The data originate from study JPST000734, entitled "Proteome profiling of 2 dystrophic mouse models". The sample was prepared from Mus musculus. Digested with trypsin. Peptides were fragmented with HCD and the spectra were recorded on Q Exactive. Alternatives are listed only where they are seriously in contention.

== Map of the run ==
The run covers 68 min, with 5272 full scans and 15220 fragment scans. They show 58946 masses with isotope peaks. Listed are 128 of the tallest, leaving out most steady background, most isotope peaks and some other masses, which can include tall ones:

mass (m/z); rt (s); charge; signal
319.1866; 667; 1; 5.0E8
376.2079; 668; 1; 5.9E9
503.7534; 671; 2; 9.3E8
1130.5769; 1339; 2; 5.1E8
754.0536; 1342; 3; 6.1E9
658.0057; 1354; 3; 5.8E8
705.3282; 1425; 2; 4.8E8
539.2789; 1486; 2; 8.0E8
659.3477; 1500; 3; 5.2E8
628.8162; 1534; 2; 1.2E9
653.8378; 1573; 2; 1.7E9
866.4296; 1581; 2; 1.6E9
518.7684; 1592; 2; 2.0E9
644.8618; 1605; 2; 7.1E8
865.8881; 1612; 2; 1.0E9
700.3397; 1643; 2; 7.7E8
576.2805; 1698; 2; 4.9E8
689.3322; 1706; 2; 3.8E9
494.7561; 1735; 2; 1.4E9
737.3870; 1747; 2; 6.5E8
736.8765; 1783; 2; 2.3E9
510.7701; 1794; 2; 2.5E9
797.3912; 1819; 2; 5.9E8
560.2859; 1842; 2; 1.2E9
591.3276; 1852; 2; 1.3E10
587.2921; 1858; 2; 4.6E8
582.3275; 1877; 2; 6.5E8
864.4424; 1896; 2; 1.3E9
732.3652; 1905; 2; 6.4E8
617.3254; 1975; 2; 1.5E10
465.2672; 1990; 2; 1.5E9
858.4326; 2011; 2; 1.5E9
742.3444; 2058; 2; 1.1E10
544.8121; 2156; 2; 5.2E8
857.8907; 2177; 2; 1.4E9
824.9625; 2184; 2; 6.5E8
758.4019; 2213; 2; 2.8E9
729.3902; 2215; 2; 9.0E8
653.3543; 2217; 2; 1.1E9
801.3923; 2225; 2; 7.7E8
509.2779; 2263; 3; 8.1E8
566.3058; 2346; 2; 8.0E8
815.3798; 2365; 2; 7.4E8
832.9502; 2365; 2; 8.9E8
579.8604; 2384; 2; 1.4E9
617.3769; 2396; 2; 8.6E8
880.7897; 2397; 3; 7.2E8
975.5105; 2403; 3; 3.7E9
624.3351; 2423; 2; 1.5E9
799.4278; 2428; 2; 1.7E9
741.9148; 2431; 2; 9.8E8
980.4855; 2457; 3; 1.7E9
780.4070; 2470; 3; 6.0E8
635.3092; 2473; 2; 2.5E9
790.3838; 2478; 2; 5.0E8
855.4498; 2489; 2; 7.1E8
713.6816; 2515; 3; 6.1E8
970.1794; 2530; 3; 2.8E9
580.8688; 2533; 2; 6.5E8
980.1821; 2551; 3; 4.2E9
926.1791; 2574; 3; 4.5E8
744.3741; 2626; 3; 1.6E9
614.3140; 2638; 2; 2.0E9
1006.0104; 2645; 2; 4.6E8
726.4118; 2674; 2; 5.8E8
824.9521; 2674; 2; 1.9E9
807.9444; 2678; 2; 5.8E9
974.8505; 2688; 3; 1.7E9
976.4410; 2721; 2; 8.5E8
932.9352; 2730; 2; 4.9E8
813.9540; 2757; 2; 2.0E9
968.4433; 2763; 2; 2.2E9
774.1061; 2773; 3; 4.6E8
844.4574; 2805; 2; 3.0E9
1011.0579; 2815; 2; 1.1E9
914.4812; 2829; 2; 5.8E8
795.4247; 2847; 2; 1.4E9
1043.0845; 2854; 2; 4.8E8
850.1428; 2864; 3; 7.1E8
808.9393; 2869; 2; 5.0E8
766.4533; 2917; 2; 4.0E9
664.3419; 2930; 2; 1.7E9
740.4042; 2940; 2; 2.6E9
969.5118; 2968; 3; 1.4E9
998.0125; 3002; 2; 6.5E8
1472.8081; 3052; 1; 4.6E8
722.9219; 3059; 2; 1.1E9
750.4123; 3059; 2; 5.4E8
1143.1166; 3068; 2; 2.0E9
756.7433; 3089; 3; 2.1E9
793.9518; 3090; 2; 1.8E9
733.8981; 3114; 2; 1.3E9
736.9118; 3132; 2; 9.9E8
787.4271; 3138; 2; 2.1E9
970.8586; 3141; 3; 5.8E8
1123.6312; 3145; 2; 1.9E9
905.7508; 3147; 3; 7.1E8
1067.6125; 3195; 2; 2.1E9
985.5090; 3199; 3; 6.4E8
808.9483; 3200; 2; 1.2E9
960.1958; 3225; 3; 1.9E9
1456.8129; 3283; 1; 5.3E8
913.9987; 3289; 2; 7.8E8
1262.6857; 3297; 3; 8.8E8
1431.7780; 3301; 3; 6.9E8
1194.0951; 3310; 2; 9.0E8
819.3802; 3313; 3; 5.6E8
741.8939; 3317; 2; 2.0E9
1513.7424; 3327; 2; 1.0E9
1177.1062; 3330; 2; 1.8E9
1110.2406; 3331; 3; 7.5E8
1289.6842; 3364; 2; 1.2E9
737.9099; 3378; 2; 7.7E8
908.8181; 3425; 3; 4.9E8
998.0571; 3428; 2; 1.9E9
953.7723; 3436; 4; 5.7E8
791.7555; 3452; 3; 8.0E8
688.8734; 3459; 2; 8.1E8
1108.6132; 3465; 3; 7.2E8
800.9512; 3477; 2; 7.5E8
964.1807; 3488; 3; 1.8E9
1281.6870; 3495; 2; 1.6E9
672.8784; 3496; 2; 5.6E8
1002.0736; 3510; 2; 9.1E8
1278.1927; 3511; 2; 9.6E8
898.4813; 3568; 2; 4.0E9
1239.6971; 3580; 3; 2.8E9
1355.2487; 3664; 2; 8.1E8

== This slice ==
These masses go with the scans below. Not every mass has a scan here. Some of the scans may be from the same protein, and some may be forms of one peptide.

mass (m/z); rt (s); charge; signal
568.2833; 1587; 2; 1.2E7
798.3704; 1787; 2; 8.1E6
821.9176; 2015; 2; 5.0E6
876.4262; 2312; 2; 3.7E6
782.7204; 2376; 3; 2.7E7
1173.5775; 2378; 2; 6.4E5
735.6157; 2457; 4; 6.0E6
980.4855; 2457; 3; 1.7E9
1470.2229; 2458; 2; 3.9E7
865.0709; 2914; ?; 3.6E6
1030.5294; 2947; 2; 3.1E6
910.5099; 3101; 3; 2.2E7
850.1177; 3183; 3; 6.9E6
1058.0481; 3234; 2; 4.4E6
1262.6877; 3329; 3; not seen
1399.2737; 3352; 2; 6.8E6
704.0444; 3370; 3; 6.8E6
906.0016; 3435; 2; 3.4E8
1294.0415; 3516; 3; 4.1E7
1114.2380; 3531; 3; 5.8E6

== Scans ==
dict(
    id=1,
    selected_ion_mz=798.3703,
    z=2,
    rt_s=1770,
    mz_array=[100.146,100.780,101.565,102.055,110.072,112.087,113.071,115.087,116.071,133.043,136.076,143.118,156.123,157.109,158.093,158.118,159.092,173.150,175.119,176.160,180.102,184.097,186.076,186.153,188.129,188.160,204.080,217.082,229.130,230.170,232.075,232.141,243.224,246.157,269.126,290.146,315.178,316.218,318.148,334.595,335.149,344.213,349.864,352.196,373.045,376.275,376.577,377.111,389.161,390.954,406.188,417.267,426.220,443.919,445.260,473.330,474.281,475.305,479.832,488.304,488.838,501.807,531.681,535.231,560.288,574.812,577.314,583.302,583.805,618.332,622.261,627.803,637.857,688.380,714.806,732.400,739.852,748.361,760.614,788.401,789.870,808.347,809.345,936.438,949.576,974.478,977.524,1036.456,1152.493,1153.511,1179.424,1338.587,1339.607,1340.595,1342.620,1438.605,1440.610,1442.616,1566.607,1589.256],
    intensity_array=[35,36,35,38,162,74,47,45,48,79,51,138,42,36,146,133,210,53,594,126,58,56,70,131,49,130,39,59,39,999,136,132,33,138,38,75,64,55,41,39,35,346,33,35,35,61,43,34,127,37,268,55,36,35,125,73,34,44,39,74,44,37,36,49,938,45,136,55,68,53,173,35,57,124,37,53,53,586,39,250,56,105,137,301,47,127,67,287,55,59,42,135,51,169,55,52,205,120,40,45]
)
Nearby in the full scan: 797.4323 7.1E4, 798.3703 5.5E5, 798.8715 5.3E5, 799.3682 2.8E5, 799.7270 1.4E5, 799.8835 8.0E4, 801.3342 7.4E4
Matched peaks:
| m/z | ion |
|---|---|
| 175.12 | y1 |
| 246.16 | y2 |
| 406.19 | y3 |
| 535.23 | y4 |
| 622.26 | y5 |
| 808.35 | y6 |
| 1036.46 | y7 |
| 344.21 | b1 |
| 445.26 | b2 |
| 560.29 | b3 |
| 788.40 | b4 |
| 974.48 | b5 |
| 157.11 | y1-H2O |
| 158.09 | y1-NH3 |
| 229.13 | y2-NH3 |
| 389.16 | y3-NH3 |
| 316.22 | a1 |
| 417.27 | a2 |
| 377.11 | int. SEC(+57.02) |
| 102.06 | imm E |
| 112.09 | imm R-NH3 |
| 133.04 | imm C(cam) |
| 159.09 | imm W |
| 230.17 | cleaved tag |
Candidate: (+229.16)-NTDK(+100.02)WSEC(+57.02)AR - high

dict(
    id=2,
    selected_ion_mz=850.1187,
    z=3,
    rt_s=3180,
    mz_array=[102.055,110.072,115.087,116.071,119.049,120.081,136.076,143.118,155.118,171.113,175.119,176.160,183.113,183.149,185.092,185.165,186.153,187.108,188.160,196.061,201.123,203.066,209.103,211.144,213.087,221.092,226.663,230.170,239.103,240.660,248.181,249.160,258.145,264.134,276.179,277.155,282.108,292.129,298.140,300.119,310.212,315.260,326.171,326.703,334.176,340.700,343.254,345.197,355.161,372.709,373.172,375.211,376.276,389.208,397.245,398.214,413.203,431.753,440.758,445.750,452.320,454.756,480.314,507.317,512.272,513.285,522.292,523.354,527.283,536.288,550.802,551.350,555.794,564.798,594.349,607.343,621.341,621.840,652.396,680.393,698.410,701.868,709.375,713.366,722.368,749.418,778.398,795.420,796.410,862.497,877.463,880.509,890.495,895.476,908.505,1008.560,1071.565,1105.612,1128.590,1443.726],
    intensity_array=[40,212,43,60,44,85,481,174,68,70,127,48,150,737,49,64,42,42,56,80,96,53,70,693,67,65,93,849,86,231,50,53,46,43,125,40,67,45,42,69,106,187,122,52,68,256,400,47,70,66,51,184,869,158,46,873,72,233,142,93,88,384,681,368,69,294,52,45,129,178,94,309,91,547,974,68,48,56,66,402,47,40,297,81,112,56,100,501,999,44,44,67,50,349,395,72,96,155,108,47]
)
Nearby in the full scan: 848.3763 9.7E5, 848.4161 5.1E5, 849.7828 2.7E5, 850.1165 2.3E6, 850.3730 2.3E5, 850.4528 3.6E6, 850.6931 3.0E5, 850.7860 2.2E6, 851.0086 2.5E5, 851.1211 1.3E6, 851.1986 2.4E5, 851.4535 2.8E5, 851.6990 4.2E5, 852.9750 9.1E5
Matched peaks:
| m/z | ion |
|---|---|
| 376.28 | y1 |
| 507.32 | y2 |
| 594.35 | y3 |
| 709.38 | y4 |
| 796.41 | y5 |
| 895.48 | y6 |
| 1008.56 | y7 |
| 1105.61 | y8 |
| 877.46 | y14^2 |
| 343.25 | b1 |
| 480.31 | b2 |
| 240.66 | b2^2 |
| 551.35 | b3 |
| 276.18 | b3^2 |
| 680.39 | b4 |
| 340.70 | b4^2 |
| 795.42 | b5 |
| 398.21 | b5^2 |
| 908.51 | b6 |
| 454.76 | b6^2 |
| 1071.57 | b7 |
| 536.29 | b7^2 |
| 1128.59 | b8 |
| 564.80 | b8^2 |
| 621.34 | b9^2 |
| 1443.73 | b11 |
| 722.37 | b11^2 |
| 778.40 | b5-NH3 |
| 389.21 | b5-H2O^2 |
| 890.50 | b6-H2O |
| 445.75 | b6-H2O^2 |
| 527.28 | b7-H2O^2 |
| 555.79 | b8-H2O^2 |
| 713.37 | b11-H2O^2 |
| 315.26 | a1 |
| 452.32 | a2 |
| 523.35 | a3 |
| 652.40 | a4 |
| 880.51 | a6 |
| 143.12 | int. GI-CO |
| 171.11 | int. GI |
| 183.11 | int. IS-H2O |
| 183.15 | int. PL-CO |
| 185.09 | int. DP-CO |
| 187.11 | int. VS |
| 201.12 | int. IS |
| 203.07 | int. SD |
| 209.10 | int. HA |
| 211.14 | int. PL |
| 213.09 | int. DP |
| 221.09 | int. YG |
| 249.16 | int. LY-CO |
| 258.15 | int. GIS |
| 277.16 | int. LY |
| 282.11 | int. SDP-H2O |
| 300.12 | int. SDP |
| 310.21 | int. PLV |
| 326.17 | int. DPL |
| 334.18 | int. LYG |
| 373.17 | int. GISD |
| 397.25 | int. PLVS |
| 413.20 | int. ISDP |
| 512.27 | int. PLVSD |
| 102.06 | imm E |
| 110.07 | imm H |
| 136.08 | imm Y |
| 230.17 | cleaved tag |
| 621.84 | b9^2+i |
Candidate: (+229.16)-IHAEN(+0.98)LYGISDPLVSDSMK(+229.16) - very high

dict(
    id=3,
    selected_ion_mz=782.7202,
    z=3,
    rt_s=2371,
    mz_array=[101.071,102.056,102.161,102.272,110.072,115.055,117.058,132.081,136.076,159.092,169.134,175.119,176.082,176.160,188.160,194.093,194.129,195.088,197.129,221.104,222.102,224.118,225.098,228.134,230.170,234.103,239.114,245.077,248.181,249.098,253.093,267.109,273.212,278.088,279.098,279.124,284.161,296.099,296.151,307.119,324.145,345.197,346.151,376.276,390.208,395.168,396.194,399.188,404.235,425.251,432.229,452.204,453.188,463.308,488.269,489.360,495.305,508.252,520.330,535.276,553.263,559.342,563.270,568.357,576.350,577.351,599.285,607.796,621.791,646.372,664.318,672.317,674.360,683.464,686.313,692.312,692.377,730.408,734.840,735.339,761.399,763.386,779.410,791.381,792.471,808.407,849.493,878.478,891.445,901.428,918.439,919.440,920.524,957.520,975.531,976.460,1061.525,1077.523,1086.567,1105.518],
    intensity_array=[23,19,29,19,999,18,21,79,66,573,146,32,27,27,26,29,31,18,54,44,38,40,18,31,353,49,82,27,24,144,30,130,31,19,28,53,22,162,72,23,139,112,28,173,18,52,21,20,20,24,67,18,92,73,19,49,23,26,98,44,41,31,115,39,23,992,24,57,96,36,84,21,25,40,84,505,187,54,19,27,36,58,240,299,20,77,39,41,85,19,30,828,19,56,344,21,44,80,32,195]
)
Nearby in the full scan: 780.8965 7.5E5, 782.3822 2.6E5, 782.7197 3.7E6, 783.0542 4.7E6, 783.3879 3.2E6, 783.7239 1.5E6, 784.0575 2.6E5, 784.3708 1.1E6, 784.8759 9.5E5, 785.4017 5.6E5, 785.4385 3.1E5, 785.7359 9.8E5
Matched peaks:
| m/z | ion |
|---|---|
| 376.28 | y1 |
| 463.31 | y2 |
| 520.33 | y3 |
| 577.35 | y4 |
| 692.38 | y5 |
| 779.41 | y6 |
| 390.21 | y6^2 |
| 878.48 | y7 |
| 975.53 | y8 |
| 488.27 | y8^2 |
| 345.20 | b1 |
| 432.23 | b2 |
| 563.27 | b3 |
| 692.31 | b4 |
| 791.38 | b5 |
| 919.44 | b6 |
| 1105.52 | b7 |
| 621.79 | b8^2 |
| 686.31 | b9^2 |
| 734.84 | b10^2 |
| 559.34 | y4-H2O |
| 761.40 | y6-H2O |
| 957.52 | y8-H2O |
| 1086.57 | y9-H2O |
| 901.43 | b6-H2O |
| 404.24 | a2 |
| 535.28 | a3 |
| 664.32 | a4 |
| 763.39 | a5 |
| 891.45 | a6 |
| 1077.52 | a7 |
| 169.13 | int. PV-CO |
| 197.13 | int. PV |
| 228.13 | int. VQ |
| 239.11 | int. HE-CO |
| 249.10 | int. HE-H2O |
| 267.11 | int. HE |
| 284.16 | int. PVS |
| 296.15 | int. WH-CO |
| 324.15 | int. WH |
| 399.19 | int. PVSD |
| 452.20 | int. QWH |
| 453.19 | int. WHE |
| 101.07 | imm Q |
| 102.06 | imm E |
| 110.07 | imm H |
| 159.09 | imm W |
| 230.17 | cleaved tag |
| 735.34 | b10^2+i |
Candidate: (+229.16)-DSMEVQWHEPVSDGGSK(+229.16) - very high

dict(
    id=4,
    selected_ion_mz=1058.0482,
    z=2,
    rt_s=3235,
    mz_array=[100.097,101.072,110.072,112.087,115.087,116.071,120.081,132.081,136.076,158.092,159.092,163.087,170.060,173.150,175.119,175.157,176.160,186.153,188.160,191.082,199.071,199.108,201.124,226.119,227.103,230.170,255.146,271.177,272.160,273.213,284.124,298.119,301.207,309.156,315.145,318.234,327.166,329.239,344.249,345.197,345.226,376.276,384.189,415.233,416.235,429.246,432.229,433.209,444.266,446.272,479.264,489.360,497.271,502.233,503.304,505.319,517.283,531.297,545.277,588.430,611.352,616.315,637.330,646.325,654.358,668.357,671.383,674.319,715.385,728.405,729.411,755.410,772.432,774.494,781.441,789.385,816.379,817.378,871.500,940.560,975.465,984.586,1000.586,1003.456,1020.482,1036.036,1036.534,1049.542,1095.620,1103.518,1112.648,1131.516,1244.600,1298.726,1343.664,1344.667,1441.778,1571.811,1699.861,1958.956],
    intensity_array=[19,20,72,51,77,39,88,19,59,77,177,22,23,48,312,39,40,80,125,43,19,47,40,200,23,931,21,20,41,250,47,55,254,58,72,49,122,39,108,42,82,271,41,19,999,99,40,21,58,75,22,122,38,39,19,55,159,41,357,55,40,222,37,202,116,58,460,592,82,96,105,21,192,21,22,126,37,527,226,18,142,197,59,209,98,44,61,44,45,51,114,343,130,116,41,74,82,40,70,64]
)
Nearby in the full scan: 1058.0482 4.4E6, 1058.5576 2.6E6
Matched peaks:
| m/z | ion |
|---|---|
| 175.12 | y1 |
| 345.23 | y3 |
| 446.27 | y4 |
| 671.38 | y6 |
| 772.43 | y7 |
| 871.50 | y8 |
| 984.59 | y9 |
| 1112.65 | y10 |
| 1298.73 | y11 |
| 1441.78 | y12 |
| 1699.86 | y14 |
| 301.21 | b1 |
| 416.24 | b2 |
| 545.28 | b3 |
| 674.32 | b4 |
| 817.38 | b5 |
| 1003.46 | b6 |
| 1131.52 | b7 |
| 1244.60 | b8 |
| 1343.66 | b9 |
| 158.09 | y1-NH3 |
| 271.18 | y2-NH3 |
| 429.25 | y4-NH3 |
| 654.36 | y6-NH3 |
| 755.41 | y7-NH3 |
| 1095.62 | y10-NH3 |
| 273.21 | a1 |
| 517.28 | a3 |
| 646.33 | a4 |
| 789.39 | a5 |
| 975.47 | a6 |
| 1103.52 | a7 |
| 1049.54 | prec-NH3^2 |
| 199.11 | int. TP |
| 201.12 | int. VT |
| 226.12 | int. PQ |
| 272.16 | int. TGL |
| 309.16 | int. TPQ-H2O |
| 315.15 | int. WQ |
| 327.17 | int. TPQ |
| 384.19 | int. PQTG |
| 497.27 | int. PQTGL |
| 101.07 | imm Q |
| 112.09 | imm R-NH3 |
| 159.09 | imm W |
| 230.17 | cleaved tag |
Candidate: (+229.16)-ADEEE(+14.02)WQIVTPQTGLR - high

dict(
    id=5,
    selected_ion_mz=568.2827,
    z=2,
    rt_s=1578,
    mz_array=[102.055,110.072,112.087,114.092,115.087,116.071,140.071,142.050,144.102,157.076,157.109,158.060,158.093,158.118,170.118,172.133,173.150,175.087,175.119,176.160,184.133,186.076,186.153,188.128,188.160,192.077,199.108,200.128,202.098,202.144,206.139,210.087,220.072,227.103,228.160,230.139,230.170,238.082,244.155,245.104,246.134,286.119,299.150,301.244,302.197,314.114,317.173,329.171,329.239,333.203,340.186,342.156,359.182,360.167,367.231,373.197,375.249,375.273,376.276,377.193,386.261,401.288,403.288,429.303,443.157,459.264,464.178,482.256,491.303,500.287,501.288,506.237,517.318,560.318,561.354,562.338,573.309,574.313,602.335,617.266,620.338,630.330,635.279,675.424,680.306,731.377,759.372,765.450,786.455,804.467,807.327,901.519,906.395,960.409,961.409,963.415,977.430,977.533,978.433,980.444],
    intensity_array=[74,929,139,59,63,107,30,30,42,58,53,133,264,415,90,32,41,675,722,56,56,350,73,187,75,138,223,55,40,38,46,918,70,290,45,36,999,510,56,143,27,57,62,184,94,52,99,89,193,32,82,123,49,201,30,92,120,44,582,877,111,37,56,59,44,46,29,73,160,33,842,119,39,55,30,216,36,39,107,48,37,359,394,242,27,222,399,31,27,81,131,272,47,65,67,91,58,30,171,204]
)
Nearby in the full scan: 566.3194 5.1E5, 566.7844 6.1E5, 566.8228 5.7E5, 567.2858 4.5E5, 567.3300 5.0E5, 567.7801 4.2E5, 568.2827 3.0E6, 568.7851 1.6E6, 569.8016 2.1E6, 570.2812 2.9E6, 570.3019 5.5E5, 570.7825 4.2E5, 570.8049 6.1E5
Matched peaks:
| m/z | ion |
|---|---|
| 175.12 | y1 |
| 377.19 | y2 |
| 506.24 | y3 |
| 635.28 | y4 |
| 807.33 | y6 |
| 329.24 | b1 |
| 386.26 | b2 |
| 501.29 | b3 |
| 630.33 | b4 |
| 759.37 | b5 |
| 157.11 | y1-H2O |
| 158.09 | y1-NH3 |
| 359.18 | y2-H2O |
| 360.17 | y2-NH3 |
| 617.27 | y4-H2O |
| 301.24 | a1 |
| 602.34 | a4 |
| 731.38 | a5 |
| 102.06 | imm E |
| 112.09 | imm R-NH3 |
| 230.17 | cleaved tag |
Candidate: (+229.16)-VGDEEW(+15.99)R - high

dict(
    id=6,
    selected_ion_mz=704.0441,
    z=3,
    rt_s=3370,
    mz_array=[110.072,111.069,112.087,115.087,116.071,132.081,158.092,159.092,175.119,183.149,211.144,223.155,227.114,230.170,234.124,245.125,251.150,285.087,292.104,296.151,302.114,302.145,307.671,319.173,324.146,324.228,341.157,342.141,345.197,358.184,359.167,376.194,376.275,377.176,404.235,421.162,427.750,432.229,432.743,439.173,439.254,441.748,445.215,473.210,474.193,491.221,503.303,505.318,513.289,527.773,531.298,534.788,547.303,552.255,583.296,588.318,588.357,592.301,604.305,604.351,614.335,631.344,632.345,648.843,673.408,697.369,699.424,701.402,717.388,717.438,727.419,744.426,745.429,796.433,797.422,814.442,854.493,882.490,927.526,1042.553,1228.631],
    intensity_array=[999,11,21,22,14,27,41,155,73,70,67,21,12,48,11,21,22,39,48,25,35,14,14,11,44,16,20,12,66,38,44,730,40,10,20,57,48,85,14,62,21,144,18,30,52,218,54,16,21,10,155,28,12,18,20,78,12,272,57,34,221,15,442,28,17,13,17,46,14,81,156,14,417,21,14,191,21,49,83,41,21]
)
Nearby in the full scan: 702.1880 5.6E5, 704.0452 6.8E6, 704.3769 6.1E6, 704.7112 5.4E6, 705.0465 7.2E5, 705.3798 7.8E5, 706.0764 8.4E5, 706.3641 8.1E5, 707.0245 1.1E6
Matched peaks:
| m/z | ion |
|---|---|
| 175.12 | y1 |
| 319.17 | y3 |
| 376.19 | y4 |
| 491.22 | y5 |
| 604.31 | y6 |
| 717.39 | y7 |
| 814.44 | y8 |
| 927.53 | y9 |
| 1042.55 | y10 |
| 1228.63 | y11 |
| 345.20 | b1 |
| 432.23 | b2 |
| 531.30 | b3 |
| 632.35 | b4 |
| 745.43 | b5 |
| 882.49 | b6 |
| 441.75 | b6^2 |
| 534.79 | b7^2 |
| 592.30 | b8^2 |
| 648.84 | b9^2 |
| 697.37 | b10^2 |
| 158.09 | y1-NH3 |
| 245.13 | y2-NH3 |
| 302.15 | y3-NH3 |
| 358.18 | y4-H2O |
| 359.17 | y4-NH3 |
| 473.21 | y5-H2O |
| 474.19 | y5-NH3 |
| 796.43 | y8-H2O |
| 797.42 | y8-NH3 |
| 513.29 | b3-H2O |
| 614.34 | b4-H2O |
| 727.42 | b5-H2O |
| 432.74 | b6-H2O^2 |
| 583.30 | b8-H2O^2 |
| 404.24 | a2 |
| 503.30 | a3 |
| 604.35 | a4 |
| 717.44 | a5 |
| 854.49 | a6 |
| 183.15 | int. LP-CO |
| 211.14 | int. LP |
| 223.16 | int. LH-CO |
| 251.15 | int. LH |
| 296.15 | int. HW-CO |
| 302.11 | int. WD |
| 324.15 | int. HW |
| 324.23 | int. LPL |
| 439.17 | int. HWD |
| 439.25 | int. DLPL |
| 552.26 | int. LHWD |
| 110.07 | imm H |
| 112.09 | imm R-NH3 |
| 159.09 | imm W |
| 230.17 | cleaved tag |
Candidate: (+229.16)-DSVTLHWDLPLIDGGSR - very high

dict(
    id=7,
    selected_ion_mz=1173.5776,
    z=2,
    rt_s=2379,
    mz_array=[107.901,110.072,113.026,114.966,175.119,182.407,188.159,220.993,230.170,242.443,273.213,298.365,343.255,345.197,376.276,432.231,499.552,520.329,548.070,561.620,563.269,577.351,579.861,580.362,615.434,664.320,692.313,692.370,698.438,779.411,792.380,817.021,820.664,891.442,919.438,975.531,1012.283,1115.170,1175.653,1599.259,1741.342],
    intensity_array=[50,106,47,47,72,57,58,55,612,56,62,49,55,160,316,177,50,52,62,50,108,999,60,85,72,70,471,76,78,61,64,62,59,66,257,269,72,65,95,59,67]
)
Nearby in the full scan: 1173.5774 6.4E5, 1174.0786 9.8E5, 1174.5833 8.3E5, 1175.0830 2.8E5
The same neutral mass as scan 3, at another charge and at about the same time. Shared peaks include that scan's b3, b4, b6, y1, y3, y4, y6 and y8.
Matched peaks:
| m/z | ion |
|---|---|
| 376.28 | y1 |
| 520.33 | y3 |
| 577.35 | y4 |
| 779.41 | y6 |
| 975.53 | y8 |
| 345.20 | b1 |
| 432.23 | b2 |
| 563.27 | b3 |
| 692.31 | b4 |
| 919.44 | b6 |
| 664.32 | a4 |
| 891.44 | a6 |
| 110.07 | imm H |
| 230.17 | cleaved tag |
Candidate: (+229.16)-DSMEVQWHEPVSDGGSK(+229.16) - very high

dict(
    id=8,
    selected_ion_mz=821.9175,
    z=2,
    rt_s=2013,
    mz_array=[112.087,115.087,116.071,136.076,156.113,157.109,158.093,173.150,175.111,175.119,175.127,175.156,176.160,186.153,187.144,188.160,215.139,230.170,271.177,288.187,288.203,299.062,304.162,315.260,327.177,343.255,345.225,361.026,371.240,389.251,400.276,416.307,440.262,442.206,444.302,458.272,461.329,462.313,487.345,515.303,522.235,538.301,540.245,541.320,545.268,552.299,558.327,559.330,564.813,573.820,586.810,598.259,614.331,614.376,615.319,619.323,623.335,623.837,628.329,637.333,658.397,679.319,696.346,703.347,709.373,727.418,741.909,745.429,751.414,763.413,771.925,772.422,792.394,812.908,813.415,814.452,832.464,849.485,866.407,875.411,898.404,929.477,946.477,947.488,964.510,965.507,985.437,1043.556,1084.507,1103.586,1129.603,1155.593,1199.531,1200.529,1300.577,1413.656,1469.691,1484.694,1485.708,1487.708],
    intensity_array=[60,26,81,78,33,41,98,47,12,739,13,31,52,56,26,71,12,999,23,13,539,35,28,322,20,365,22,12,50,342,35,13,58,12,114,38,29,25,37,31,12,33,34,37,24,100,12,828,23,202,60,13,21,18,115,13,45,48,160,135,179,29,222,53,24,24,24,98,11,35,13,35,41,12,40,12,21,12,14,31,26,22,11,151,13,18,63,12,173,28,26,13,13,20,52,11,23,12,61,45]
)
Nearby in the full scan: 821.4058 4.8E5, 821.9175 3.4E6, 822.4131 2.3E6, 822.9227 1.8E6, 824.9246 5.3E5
Matched peaks:
| m/z | ion |
|---|---|
| 175.12 | y1 |
| 288.20 | y2 |
| 389.25 | y3 |
| 540.25 | y4 |
| 696.35 | y5 |
| 898.40 | y7 |
| 985.44 | y8 |
| 1084.51 | y9 |
| 1199.53 | y10 |
| 1300.58 | y11 |
| 343.26 | b1 |
| 444.30 | b2 |
| 559.33 | b3 |
| 658.40 | b4 |
| 745.43 | b5 |
| 832.46 | b6 |
| 947.49 | b7 |
| 1103.59 | b8 |
| 552.30 | b8^2 |
| 157.11 | y1-H2O |
| 158.09 | y1-NH3 |
| 271.18 | y2-NH3 |
| 371.24 | y3-H2O |
| 522.24 | y4-H2O |
| 679.32 | y5-NH3 |
| 541.32 | b3-H2O |
| 727.42 | b5-H2O |
| 814.45 | b6-H2O |
| 929.48 | b7-H2O |
| 315.26 | a1 |
| 416.31 | a2 |
| 812.91 | prec-H2O^2 |
| 187.14 | int. TI-CO |
| 215.14 | int. TI |
| 112.09 | imm R-NH3 |
| 230.17 | cleaved tag |
Candidate: (+229.16)-ITDVSSDRC(+47.98)TIR - high

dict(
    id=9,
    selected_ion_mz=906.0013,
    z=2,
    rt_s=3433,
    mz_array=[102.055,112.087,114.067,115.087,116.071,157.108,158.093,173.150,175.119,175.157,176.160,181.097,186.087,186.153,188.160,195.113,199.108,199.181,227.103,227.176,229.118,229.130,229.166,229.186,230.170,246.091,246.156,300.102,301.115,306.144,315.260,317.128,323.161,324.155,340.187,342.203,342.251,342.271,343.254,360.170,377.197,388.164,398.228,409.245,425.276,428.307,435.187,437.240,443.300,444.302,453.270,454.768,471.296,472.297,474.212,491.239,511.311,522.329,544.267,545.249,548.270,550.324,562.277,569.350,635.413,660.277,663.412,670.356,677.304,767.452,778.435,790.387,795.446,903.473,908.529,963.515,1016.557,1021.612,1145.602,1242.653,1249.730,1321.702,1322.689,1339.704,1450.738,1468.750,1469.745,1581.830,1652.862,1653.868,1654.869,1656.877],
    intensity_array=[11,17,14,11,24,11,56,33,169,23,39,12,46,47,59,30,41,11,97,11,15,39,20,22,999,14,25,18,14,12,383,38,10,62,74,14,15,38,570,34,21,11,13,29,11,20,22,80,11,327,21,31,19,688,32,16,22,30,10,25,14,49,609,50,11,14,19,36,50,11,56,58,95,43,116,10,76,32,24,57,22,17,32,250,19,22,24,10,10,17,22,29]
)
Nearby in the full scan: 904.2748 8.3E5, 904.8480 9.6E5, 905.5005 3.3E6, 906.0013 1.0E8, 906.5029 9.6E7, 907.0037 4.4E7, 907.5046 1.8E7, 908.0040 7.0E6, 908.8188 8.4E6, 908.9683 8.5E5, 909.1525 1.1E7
Matched peaks:
| m/z | ion |
|---|---|
| 175.12 | y1 |
| 246.16 | y2 |
| 377.20 | y3 |
| 491.24 | y4 |
| 562.28 | y5 |
| 677.30 | y6 |
| 790.39 | y7 |
| 903.47 | y8 |
| 1016.56 | y9 |
| 1145.60 | y10 |
| 1242.65 | y11 |
| 1339.70 | y12 |
| 670.36 | y12^2 |
| 1468.75 | y13 |
| 343.25 | b1 |
| 472.30 | b2 |
| 569.35 | b3 |
| 795.45 | b5 |
| 908.53 | b6 |
| 1021.61 | b7 |
| 1249.73 | b9 |
| 157.11 | y1-H2O |
| 158.09 | y1-NH3 |
| 229.13 | y2-NH3 |
| 360.17 | y3-NH3 |
| 474.21 | y4-NH3 |
| 545.25 | y5-NH3 |
| 660.28 | y6-NH3 |
| 1321.70 | y12-H2O |
| 1322.69 | y12-NH3 |
| 1450.74 | y13-H2O |
| 315.26 | a1 |
| 444.30 | a2 |
| 767.45 | a5 |
| 186.09 | int. AN |
| 195.11 | int. PP |
| 199.11 | int. EP-CO |
| 199.18 | int. LI-CO |
| 227.10 | int. EP |
| 227.18 | int. LI |
| 229.12 | int. LD |
| 246.09 | int. NM |
| 301.12 | int. DAN |
| 306.14 | int. EPP-H2O |
| 317.13 | int. ANM |
| 324.16 | int. EPP |
| 340.19 | int. PEL |
| 342.20 | int. ILD |
| 388.16 | int. ANMA |
| 437.24 | int. PPEL |
| 453.27 | int. PELI |
| 550.32 | int. PPELI |
| 663.41 | int. PPELIL |
| 102.06 | imm E |
| 112.09 | imm R-NH3 |
| 230.17 | cleaved tag |
| 1469.75 | y13+i |
Candidate: (+229.16)-LEPPELILDANMAR - very high

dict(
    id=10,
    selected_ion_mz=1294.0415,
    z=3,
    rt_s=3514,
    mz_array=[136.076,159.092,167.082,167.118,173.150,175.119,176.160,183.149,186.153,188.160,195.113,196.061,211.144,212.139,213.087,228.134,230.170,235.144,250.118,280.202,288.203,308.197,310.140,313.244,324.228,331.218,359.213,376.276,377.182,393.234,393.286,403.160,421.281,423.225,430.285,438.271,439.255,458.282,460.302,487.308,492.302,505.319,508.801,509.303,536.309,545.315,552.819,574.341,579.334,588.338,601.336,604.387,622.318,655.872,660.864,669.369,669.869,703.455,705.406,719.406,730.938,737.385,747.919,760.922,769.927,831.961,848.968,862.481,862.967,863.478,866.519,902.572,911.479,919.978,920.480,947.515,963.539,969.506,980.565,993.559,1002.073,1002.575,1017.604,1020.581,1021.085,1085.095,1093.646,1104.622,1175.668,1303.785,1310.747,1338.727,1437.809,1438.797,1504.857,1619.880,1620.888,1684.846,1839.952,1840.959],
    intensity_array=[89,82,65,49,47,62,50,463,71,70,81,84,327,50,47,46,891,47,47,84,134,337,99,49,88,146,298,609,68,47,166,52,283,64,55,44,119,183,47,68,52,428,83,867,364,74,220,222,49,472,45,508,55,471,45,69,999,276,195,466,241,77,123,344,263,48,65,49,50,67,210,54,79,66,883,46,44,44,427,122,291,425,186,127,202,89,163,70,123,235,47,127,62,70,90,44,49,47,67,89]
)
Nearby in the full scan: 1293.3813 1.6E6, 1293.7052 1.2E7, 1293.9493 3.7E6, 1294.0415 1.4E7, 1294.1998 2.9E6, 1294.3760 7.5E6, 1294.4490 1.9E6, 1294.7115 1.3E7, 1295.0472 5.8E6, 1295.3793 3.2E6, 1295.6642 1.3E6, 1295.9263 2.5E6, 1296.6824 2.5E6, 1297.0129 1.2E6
Matched peaks:
| m/z | ion |
|---|---|
| 376.28 | y1 |
| 505.32 | y2 |
| 604.39 | y3 |
| 703.46 | y4 |
| 866.52 | y5 |
| 980.57 | y6 |
| 1093.65 | y7 |
| 1303.79 | y9 |
| 1504.86 | y12 |
| 1619.88 | y13 |
| 1020.58 | y17^2 |
| 359.21 | b1 |
| 458.28 | b2 |
| 545.32 | b3 |
| 902.57 | b4 |
| 1017.60 | b5 |
| 509.30 | b5^2 |
| 1104.62 | b6 |
| 552.82 | b6^2 |
| 1175.67 | b7 |
| 588.34 | b7^2 |
| 1338.73 | b8 |
| 669.87 | b8^2 |
| 1437.81 | b9 |
| 719.41 | b9^2 |
| 769.93 | b10^2 |
| 862.97 | b11^2 |
| 1839.95 | b12 |
| 920.48 | b12^2 |
| 487.31 | y2-H2O |
| 963.54 | y6-NH3 |
| 579.33 | b7-H2O^2 |
| 660.86 | b8-H2O^2 |
| 760.92 | b10-H2O^2 |
| 911.48 | b12-H2O^2 |
| 331.22 | a1 |
| 430.29 | a2 |
| 167.12 | int. PP-CO |
| 183.15 | int. PI-CO |
| 195.11 | int. PP |
| 211.14 | int. PI |
| 213.09 | int. DP |
| 228.13 | int. IN |
| 308.20 | int. PPI |
| 310.14 | int. DPP |
| 324.23 | int. PII |
| 377.18 | int. NYV |
| 403.16 | int. TWD |
| 421.28 | int. PPII |
| 423.23 | int. DPPI |
| 438.27 | int. PIIN |
| 439.26 | int. PIID |
| 536.31 | int. PPIID |
| 601.34 | int. PIINY |
| 136.08 | imm Y |
| 159.09 | imm W |
| 230.17 | cleaved tag |
| 1021.09 | y17^2+i |
| 1620.89 | y13+i |
| 1840.96 | b12+i |
Candidate: (+229.16)-EVSK(+229.16)DSAYVTWDPPIIDGGSPIINYVVEK(+229.16) via the M+1 peak - very high

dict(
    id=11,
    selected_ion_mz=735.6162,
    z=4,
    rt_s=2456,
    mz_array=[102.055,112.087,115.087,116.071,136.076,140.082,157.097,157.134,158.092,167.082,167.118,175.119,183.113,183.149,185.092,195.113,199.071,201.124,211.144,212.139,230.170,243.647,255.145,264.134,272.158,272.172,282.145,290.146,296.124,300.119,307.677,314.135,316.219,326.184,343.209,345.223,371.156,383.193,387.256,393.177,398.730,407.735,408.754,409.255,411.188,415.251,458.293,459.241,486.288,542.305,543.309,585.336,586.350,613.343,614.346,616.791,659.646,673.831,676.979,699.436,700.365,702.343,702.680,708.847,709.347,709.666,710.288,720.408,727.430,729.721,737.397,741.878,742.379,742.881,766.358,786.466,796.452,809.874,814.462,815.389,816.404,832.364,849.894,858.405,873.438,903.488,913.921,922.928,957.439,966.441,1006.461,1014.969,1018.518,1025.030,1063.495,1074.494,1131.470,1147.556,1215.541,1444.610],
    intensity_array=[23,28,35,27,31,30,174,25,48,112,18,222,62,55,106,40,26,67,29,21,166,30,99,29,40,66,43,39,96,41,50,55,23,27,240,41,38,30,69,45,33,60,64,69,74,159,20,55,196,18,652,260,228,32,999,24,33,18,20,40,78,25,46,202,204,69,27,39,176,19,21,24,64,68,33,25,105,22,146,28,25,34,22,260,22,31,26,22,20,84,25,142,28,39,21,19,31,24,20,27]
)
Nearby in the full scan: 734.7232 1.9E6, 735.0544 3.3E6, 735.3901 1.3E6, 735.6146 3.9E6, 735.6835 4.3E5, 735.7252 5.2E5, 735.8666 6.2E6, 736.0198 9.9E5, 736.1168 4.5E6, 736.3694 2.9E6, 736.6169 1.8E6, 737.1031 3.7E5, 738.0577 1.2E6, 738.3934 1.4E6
Matched peaks:
| m/z | ion |
|---|---|
| 175.12 | y1 |
| 272.17 | y2 |
| 343.21 | y3 |
| 585.34 | y5 |
| 700.37 | y6 |
| 815.39 | y7 |
| 616.79 | y10^2 |
| 708.85 | y12^2 |
| 766.36 | y13^2 |
| 809.87 | y14^2 |
| 858.41 | y15^2 |
| 922.93 | y16^2 |
| 966.44 | y17^2 |
| 1014.97 | y18^2 |
| 676.98 | y18^3 |
| 1063.50 | y19^2 |
| 415.25 | b2 |
| 486.29 | b3 |
| 543.31 | b4 |
| 614.35 | b5 |
| 727.43 | b6 |
| 814.46 | b7 |
| 158.09 | y1-NH3 |
| 255.15 | y2-NH3 |
| 326.18 | y3-NH3 |
| 1215.54 | y10-NH3 |
| 849.89 | y15-NH3^2 |
| 913.92 | y16-H2O^2 |
| 957.44 | y17-H2O^2 |
| 1006.46 | y18-NH3^2 |
| 796.45 | b7-H2O |
| 316.22 | a1 |
| 387.26 | a2 |
| 458.29 | a3 |
| 586.35 | a5 |
| 699.44 | a6 |
| 786.47 | a7 |
| 157.10 | int. SP-CO |
| 167.08 | int. SP-H2O |
| 167.12 | int. PP-CO |
| 183.11 | int. IS-H2O |
| 185.09 | int. SP |
| 195.11 | int. PP |
| 201.12 | int. IS |
| 264.13 | int. SPP-H2O |
| 272.16 | int. AIS |
| 282.15 | int. SPP |
| 296.12 | int. PSE-H2O |
| 300.12 | int. PSD |
| 314.14 | int. PSE |
| 371.16 | int. PSDA |
| 411.19 | int. PPSE |
| 102.06 | imm E |
| 112.09 | imm R-NH3 |
| 230.17 | cleaved tag |
| 709.35 | y12^2+i |
Candidate: (+229.16)-NAAGAISPPSEPSDAITC(+57.02)RDDLEAPR - very high

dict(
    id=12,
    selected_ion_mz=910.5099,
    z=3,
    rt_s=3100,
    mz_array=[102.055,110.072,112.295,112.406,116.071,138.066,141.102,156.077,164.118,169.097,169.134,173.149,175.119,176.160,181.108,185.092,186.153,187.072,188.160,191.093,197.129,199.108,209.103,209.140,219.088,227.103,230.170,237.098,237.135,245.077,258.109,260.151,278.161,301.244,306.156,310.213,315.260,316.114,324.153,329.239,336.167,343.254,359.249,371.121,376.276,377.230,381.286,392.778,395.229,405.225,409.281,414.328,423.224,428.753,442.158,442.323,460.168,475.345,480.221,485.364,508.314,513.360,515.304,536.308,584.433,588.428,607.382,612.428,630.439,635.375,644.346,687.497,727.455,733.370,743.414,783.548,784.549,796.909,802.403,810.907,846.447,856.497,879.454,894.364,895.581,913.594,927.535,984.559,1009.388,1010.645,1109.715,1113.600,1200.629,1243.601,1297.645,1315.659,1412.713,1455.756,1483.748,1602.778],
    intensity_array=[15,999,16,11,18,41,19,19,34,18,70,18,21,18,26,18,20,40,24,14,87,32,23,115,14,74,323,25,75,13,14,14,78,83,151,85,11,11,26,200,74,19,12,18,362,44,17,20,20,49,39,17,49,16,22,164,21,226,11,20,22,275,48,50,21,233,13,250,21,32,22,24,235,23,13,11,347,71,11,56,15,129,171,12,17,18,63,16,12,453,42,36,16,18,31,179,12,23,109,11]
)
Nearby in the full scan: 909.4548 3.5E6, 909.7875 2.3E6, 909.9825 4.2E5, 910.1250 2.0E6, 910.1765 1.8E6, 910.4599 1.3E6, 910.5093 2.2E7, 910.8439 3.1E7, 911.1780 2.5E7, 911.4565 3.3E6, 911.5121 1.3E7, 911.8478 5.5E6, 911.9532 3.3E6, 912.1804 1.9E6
Matched peaks:
| m/z | ion |
|---|---|
| 376.28 | y1 |
| 475.35 | y2 |
| 588.43 | y3 |
| 687.50 | y4 |
| 784.55 | y5 |
| 392.78 | y5^2 |
| 913.59 | y6 |
| 1010.65 | y7 |
| 1109.72 | y8 |
| 329.24 | b1 |
| 442.32 | b2 |
| 513.36 | b3 |
| 612.43 | b4 |
| 727.46 | b5 |
| 856.50 | b6 |
| 927.54 | b7 |
| 984.56 | b8 |
| 1113.60 | b9 |
| 1200.63 | b10 |
| 1315.66 | b11 |
| 1412.71 | b12 |
| 1483.75 | b13 |
| 810.91 | b14^2 |
| 359.25 | y1-NH3 |
| 895.58 | y6-H2O |
| 1297.65 | b11-H2O |
| 301.24 | a1 |
| 414.33 | a2 |
| 485.36 | a3 |
| 584.43 | a4 |
| 1455.76 | a13 |
| 141.10 | int. PA-CO |
| 169.10 | int. PA |
| 169.13 | int. VP-CO |
| 181.11 | int. AH-CO |
| 187.07 | int. GE |
| 197.13 | int. VP |
| 199.11 | int. PE-CO |
| 209.10 | int. AH |
| 209.14 | int. HV-CO |
| 227.10 | int. PE |
| 237.14 | int. HV |
| 245.08 | int. N(+0.98)E |
| 258.11 | int. EAG |
| 306.16 | int. PAH |
| 310.21 | int. PVL |
| 316.11 | int. N(+0.98)EA |
| 324.15 | int. PEP |
| 405.23 | int. PAHV |
| 409.28 | int. PVLV |
| 423.22 | int. VPEP |
| 536.31 | int. PEPVL |
| 635.38 | int. PEPVLV |
| 102.06 | imm E |
| 110.07 | imm H |
| 230.17 | cleaved tag |
Candidate: (+229.16)-VLAVN(+0.98)EAGESDPAHVPEPVLVK(+229.16) - very high

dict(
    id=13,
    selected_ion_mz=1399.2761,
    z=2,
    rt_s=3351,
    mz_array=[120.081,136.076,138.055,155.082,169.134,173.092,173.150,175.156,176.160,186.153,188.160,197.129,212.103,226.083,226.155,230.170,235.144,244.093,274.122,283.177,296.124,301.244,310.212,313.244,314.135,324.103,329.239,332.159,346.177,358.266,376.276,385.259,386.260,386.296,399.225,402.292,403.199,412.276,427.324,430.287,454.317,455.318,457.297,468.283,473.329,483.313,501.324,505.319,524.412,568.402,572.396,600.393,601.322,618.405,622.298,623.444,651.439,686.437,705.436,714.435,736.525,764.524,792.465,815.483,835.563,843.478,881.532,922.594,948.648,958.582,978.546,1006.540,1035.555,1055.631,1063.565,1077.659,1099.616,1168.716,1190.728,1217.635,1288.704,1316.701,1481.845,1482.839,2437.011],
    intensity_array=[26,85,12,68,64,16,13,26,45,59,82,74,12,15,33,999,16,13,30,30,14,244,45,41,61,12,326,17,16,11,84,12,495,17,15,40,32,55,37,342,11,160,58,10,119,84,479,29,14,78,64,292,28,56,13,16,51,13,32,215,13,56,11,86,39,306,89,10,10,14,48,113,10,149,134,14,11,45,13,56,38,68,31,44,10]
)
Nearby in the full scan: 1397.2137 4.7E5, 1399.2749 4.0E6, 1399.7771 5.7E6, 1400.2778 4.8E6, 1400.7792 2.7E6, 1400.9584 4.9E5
Matched peaks:
| m/z | ion |
|---|---|
| 601.32 | y6 |
| 958.58 | y7 |
| 1055.63 | y8 |
| 1168.72 | y9 |
| 1481.85 | y12 |
| 329.24 | b1 |
| 430.29 | b2 |
| 501.32 | b3 |
| 600.39 | b4 |
| 714.44 | b5 |
| 843.48 | b6 |
| 1006.54 | b7 |
| 1063.57 | b8 |
| 1217.64 | b10 |
| 1316.70 | b11 |
| 412.28 | b2-H2O |
| 483.31 | b3-H2O |
| 301.24 | a1 |
| 402.29 | a2 |
| 473.33 | a3 |
| 572.40 | a4 |
| 686.44 | a5 |
| 815.48 | a6 |
| 978.55 | a7 |
| 1288.70 | a11 |
| 155.08 | int. GP |
| 169.13 | int. VP-CO |
| 173.09 | int. TA |
| 197.13 | int. VP |
| 212.10 | int. GPG |
| 226.08 | int. NE-H2O |
| 244.09 | int. NE |
| 296.12 | int. PTD-H2O |
| 310.21 | int. PVL |
| 314.14 | int. PTD |
| 427.32 | int. PK(+229.16)-CO |
| 455.32 | int. PK(+229.16) |
| 468.28 | int. PVLAS |
| 568.40 | int. IPK(+229.16) |
| 651.44 | int. PK(+229.16)PV |
| 764.52 | int. PK(+229.16)PVL |
| 835.56 | int. PK(+229.16)PVLA |
| 881.53 | int. PTDIPK(+229.16) |
| 136.08 | imm Y |
| 230.17 | cleaved tag |
| 1482.84 | y12+i |
Candidate: (+229.16)-VTAVNEYGPGVPTDIPK(+229.16)PVLASD - very high

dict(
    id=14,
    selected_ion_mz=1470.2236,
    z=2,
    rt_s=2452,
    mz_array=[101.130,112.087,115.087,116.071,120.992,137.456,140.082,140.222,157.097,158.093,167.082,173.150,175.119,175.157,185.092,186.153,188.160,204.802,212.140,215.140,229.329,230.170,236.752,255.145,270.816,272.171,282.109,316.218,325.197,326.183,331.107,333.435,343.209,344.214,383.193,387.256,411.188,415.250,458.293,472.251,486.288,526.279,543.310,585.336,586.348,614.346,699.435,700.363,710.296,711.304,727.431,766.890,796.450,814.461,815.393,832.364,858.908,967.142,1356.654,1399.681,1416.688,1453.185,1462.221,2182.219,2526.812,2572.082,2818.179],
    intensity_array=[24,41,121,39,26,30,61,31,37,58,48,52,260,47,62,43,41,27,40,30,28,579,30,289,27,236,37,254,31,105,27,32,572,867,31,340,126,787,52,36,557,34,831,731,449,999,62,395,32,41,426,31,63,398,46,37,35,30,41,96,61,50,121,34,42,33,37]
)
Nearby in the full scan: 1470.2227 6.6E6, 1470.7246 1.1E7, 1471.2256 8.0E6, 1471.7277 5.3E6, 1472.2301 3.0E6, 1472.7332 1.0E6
The same neutral mass as scan 11, at another charge and at about the same time. Shared peaks include that scan's b6, b7, y1, y2, y3, y5, y6 and y7.
Matched peaks:
| m/z | ion |
|---|---|
| 175.12 | y1 |
| 272.17 | y2 |
| 343.21 | y3 |
| 472.25 | y4 |
| 585.34 | y5 |
| 700.36 | y6 |
| 815.39 | y7 |
| 1416.69 | y12 |
| 344.21 | b1 |
| 415.25 | b2 |
| 486.29 | b3 |
| 543.31 | b4 |
| 614.35 | b5 |
| 727.43 | b6 |
| 814.46 | b7 |
| 158.09 | y1-NH3 |
| 255.15 | y2-NH3 |
| 325.20 | y3-H2O |
| 326.18 | y3-NH3 |
| 526.28 | b4-NH3 |
| 796.45 | b7-H2O |
| 316.22 | a1 |
| 387.26 | a2 |
| 458.29 | a3 |
| 586.35 | a5 |
| 699.44 | a6 |
| 157.10 | int. SP-CO |
| 167.08 | int. SP-H2O |
| 185.09 | int. SP |
| 215.14 | int. IT |
| 411.19 | int. PPSE |
| 112.09 | imm R-NH3 |
| 230.17 | cleaved tag |
Candidate: (+229.16)-NAAGAISPPSEPSDAITC(+57.02)RDDLEAPR - very high

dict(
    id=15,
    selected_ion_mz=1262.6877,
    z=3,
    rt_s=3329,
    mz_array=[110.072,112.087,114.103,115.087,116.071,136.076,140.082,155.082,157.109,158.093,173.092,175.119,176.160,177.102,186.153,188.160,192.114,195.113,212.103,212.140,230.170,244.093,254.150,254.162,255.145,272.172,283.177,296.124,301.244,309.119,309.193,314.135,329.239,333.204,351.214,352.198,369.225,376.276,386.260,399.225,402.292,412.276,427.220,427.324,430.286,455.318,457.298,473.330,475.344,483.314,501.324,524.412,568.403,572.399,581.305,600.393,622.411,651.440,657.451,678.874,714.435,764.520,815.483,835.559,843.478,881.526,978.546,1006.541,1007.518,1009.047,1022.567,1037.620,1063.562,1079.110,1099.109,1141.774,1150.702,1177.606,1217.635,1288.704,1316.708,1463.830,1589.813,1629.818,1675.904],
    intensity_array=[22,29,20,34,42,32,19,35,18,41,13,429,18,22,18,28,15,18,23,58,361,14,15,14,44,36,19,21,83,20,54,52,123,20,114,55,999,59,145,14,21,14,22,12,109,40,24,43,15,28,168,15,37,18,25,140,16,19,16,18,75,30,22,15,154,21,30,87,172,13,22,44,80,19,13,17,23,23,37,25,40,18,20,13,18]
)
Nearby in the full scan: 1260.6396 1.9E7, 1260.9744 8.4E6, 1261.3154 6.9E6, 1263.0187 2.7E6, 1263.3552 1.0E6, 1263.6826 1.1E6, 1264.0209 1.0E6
Against scan 13, the neutral mass is about 988.50 Da heavier. The peaks in common include that scan's b3, b4, b5, b6, b7, b8, b10 and b11. Moved by the same mass: that scan's y6 to 1589.81 (y15 here).
Matched peaks:
| m/z | ion |
|---|---|
| 175.12 | y1 |
| 272.17 | y2 |
| 369.23 | y3 |
| 581.31 | y5 |
| 1007.52 | y9 |
| 1589.81 | y15 |
| 1022.57 | y17^2 |
| 1079.11 | y18^2 |
| 329.24 | b1 |
| 430.29 | b2 |
| 501.32 | b3 |
| 600.39 | b4 |
| 714.44 | b5 |
| 843.48 | b6 |
| 1006.54 | b7 |
| 1063.56 | b8 |
| 1217.64 | b10 |
| 1316.71 | b11 |
| 1099.11 | b17^2 |
| 157.11 | y1-H2O |
| 158.09 | y1-NH3 |
| 254.16 | y2-H2O |
| 255.15 | y2-NH3 |
| 351.21 | y3-H2O |
| 352.20 | y3-NH3 |
| 412.28 | b2-H2O |
| 483.31 | b3-H2O |
| 301.24 | a1 |
| 402.29 | a2 |
| 473.33 | a3 |
| 572.40 | a4 |
| 815.48 | a6 |
| 978.55 | a7 |
| 1288.70 | a11 |
| 155.08 | int. GP |
| 173.09 | int. TA |
| 195.11 | int. PP |
| 212.10 | int. GPG |
| 244.09 | int. NE |
| 254.15 | int. PGV |
| 296.12 | int. PTD-H2O |
| 314.14 | int. PTD |
| 427.22 | int. PTDI |
| 427.32 | int. PK(+229.16)-CO |
| 455.32 | int. PK(+229.16) |
| 568.40 | int. IPK(+229.16) |
| 651.44 | int. PK(+229.16)PV |
| 764.52 | int. PK(+229.16)PVL |
| 835.56 | int. PK(+229.16)PVLA |
| 881.53 | int. PTDIPK(+229.16) |
| 112.09 | imm R-NH3 |
| 136.08 | imm Y |
| 230.17 | cleaved tag |
Candidate: (+229.16)-VTAVNEYGPGVPTDIPK(+229.16)PVLASDPLSEPDPPR - very high

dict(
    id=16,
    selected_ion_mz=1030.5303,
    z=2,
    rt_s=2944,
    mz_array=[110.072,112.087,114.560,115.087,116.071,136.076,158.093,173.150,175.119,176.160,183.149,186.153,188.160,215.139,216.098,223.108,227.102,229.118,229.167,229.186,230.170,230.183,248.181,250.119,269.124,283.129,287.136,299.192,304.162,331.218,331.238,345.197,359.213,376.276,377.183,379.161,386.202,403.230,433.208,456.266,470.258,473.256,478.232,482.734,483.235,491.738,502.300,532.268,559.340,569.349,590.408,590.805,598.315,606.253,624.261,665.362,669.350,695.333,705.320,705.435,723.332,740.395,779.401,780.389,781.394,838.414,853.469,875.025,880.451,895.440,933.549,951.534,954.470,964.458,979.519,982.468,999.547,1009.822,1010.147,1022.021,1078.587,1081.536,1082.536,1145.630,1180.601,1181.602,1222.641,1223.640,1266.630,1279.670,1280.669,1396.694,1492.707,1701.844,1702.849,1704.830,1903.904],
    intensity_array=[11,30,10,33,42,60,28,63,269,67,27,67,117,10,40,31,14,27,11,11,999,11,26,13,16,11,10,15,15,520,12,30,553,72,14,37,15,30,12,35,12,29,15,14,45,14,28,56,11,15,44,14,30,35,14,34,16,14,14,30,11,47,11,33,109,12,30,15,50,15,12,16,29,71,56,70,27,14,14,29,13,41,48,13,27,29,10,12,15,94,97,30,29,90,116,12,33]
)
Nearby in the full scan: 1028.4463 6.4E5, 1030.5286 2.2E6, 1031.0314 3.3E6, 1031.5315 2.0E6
Matched peaks:
| m/z | ion |
|---|---|
| 175.12 | y1 |
| 304.16 | y2 |
| 403.23 | y3 |
| 502.30 | y4 |
| 665.36 | y5 |
| 779.40 | y6 |
| 880.45 | y7 |
| 979.52 | y8 |
| 1078.59 | y9 |
| 1222.64 | y11 |
| 1279.67 | y12 |
| 1701.84 | y16 |
| 359.21 | b1 |
| 456.27 | b2 |
| 569.35 | b3 |
| 781.39 | b5 |
| 838.41 | b6 |
| 895.44 | b7 |
| 982.47 | b8 |
| 1081.54 | b9 |
| 1180.60 | b10 |
| 158.09 | y1-NH3 |
| 287.14 | y2-NH3 |
| 386.20 | y3-NH3 |
| 964.46 | b8-H2O |
| 331.22 | a1 |
| 954.47 | a8 |
| 1022.02 | prec-NH3^2 |
| 216.10 | int. TN |
| 229.12 | int. VE |
| 377.18 | int. NYV |
| 379.16 | int. TNY |
| 478.23 | int. VTNY |
| 112.09 | imm R-NH3 |
| 136.08 | imm Y |
| 230.17 | cleaved tag |
| 1082.54 | b9+i |
| 1181.60 | b10+i |
| 1223.64 | y11+i |
| 1280.67 | y12+i |
| 1702.85 | y16+i |
Candidate: (+229.16)-EPLD(-18.01)DGGSVVTNYVVER - low; (+229.16)-EPLDD(-18.01)GGSVVTNYVVER - low
The peaks do not settle the modification site.

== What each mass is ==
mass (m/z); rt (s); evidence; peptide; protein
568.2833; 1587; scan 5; (+229.16)-VGDEEW(+15.99)R; Ttn
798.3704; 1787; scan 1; (+229.16)-NTDK(+100.02)WSEC(+57.02)AR; Ttn
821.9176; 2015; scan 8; (+229.16)-ITDVSSDRC(+47.98)TIR; Ttn
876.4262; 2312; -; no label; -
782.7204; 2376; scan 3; (+229.16)-DSMEVQWHEPVSDGGSK(+229.16); Ttn
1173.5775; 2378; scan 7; (+229.16)-DSMEVQWHEPVSDGGSK(+229.16); Ttn
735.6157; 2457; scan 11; (+229.16)-NAAGAISPPSEPSDAITC(+57.02)RDDLEAPR; Ttn
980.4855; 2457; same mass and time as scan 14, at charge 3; (+229.16)-NAAGAISPPSEPSDAITC(+57.02)RDDLEAPR; Ttn
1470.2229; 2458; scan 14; (+229.16)-NAAGAISPPSEPSDAITC(+57.02)RDDLEAPR; Ttn
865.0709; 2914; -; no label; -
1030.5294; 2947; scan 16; (+229.16)-EPLD(-18.01)DGGSVVTNYVVER (site uncertain); Ttn
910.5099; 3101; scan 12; (+229.16)-VLAVN(+0.98)EAGESDPAHVPEPVLVK(+229.16); Ttn
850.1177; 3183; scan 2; (+229.16)-IHAEN(+0.98)LYGISDPLVSDSMK(+229.16); Ttn
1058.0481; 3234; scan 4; (+229.16)-ADEEE(+14.02)WQIVTPQTGLR; Ttn
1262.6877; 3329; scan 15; (+229.16)-VTAVNEYGPGVPTDIPK(+229.16)PVLASDPLSEPDPPR; Ttn
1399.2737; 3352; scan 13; (+229.16)-VTAVNEYGPGVPTDIPK(+229.16)PVLASD; Ttn
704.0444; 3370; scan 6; (+229.16)-DSVTLHWDLPLIDGGSR; Ttn
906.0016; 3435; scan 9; (+229.16)-LEPPELILDANMAR; Ttn
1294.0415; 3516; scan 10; (+229.16)-EVSK(+229.16)DSAYVTWDPPIIDGGSPIINYVVEK(+229.16) via the M+1 peak; Ttn
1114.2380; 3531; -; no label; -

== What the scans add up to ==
- Scans 1, 2, 3, 4, 5, 6, 7, 8, 9, 10, 11, 12, 13, 14, 15 and 16: 14 peptides of Titin (Ttn, A2ASS6). These scans cover residues 18775-18793, 18943-18949, 18978-18999, 19002-19015, 19121-19137, 20094-20105, 20561-20592, 21586-21614, 22671-22687, 23224-23249, 24144-24160, 24962-24971 and 25750-25765 of its 35213 residues.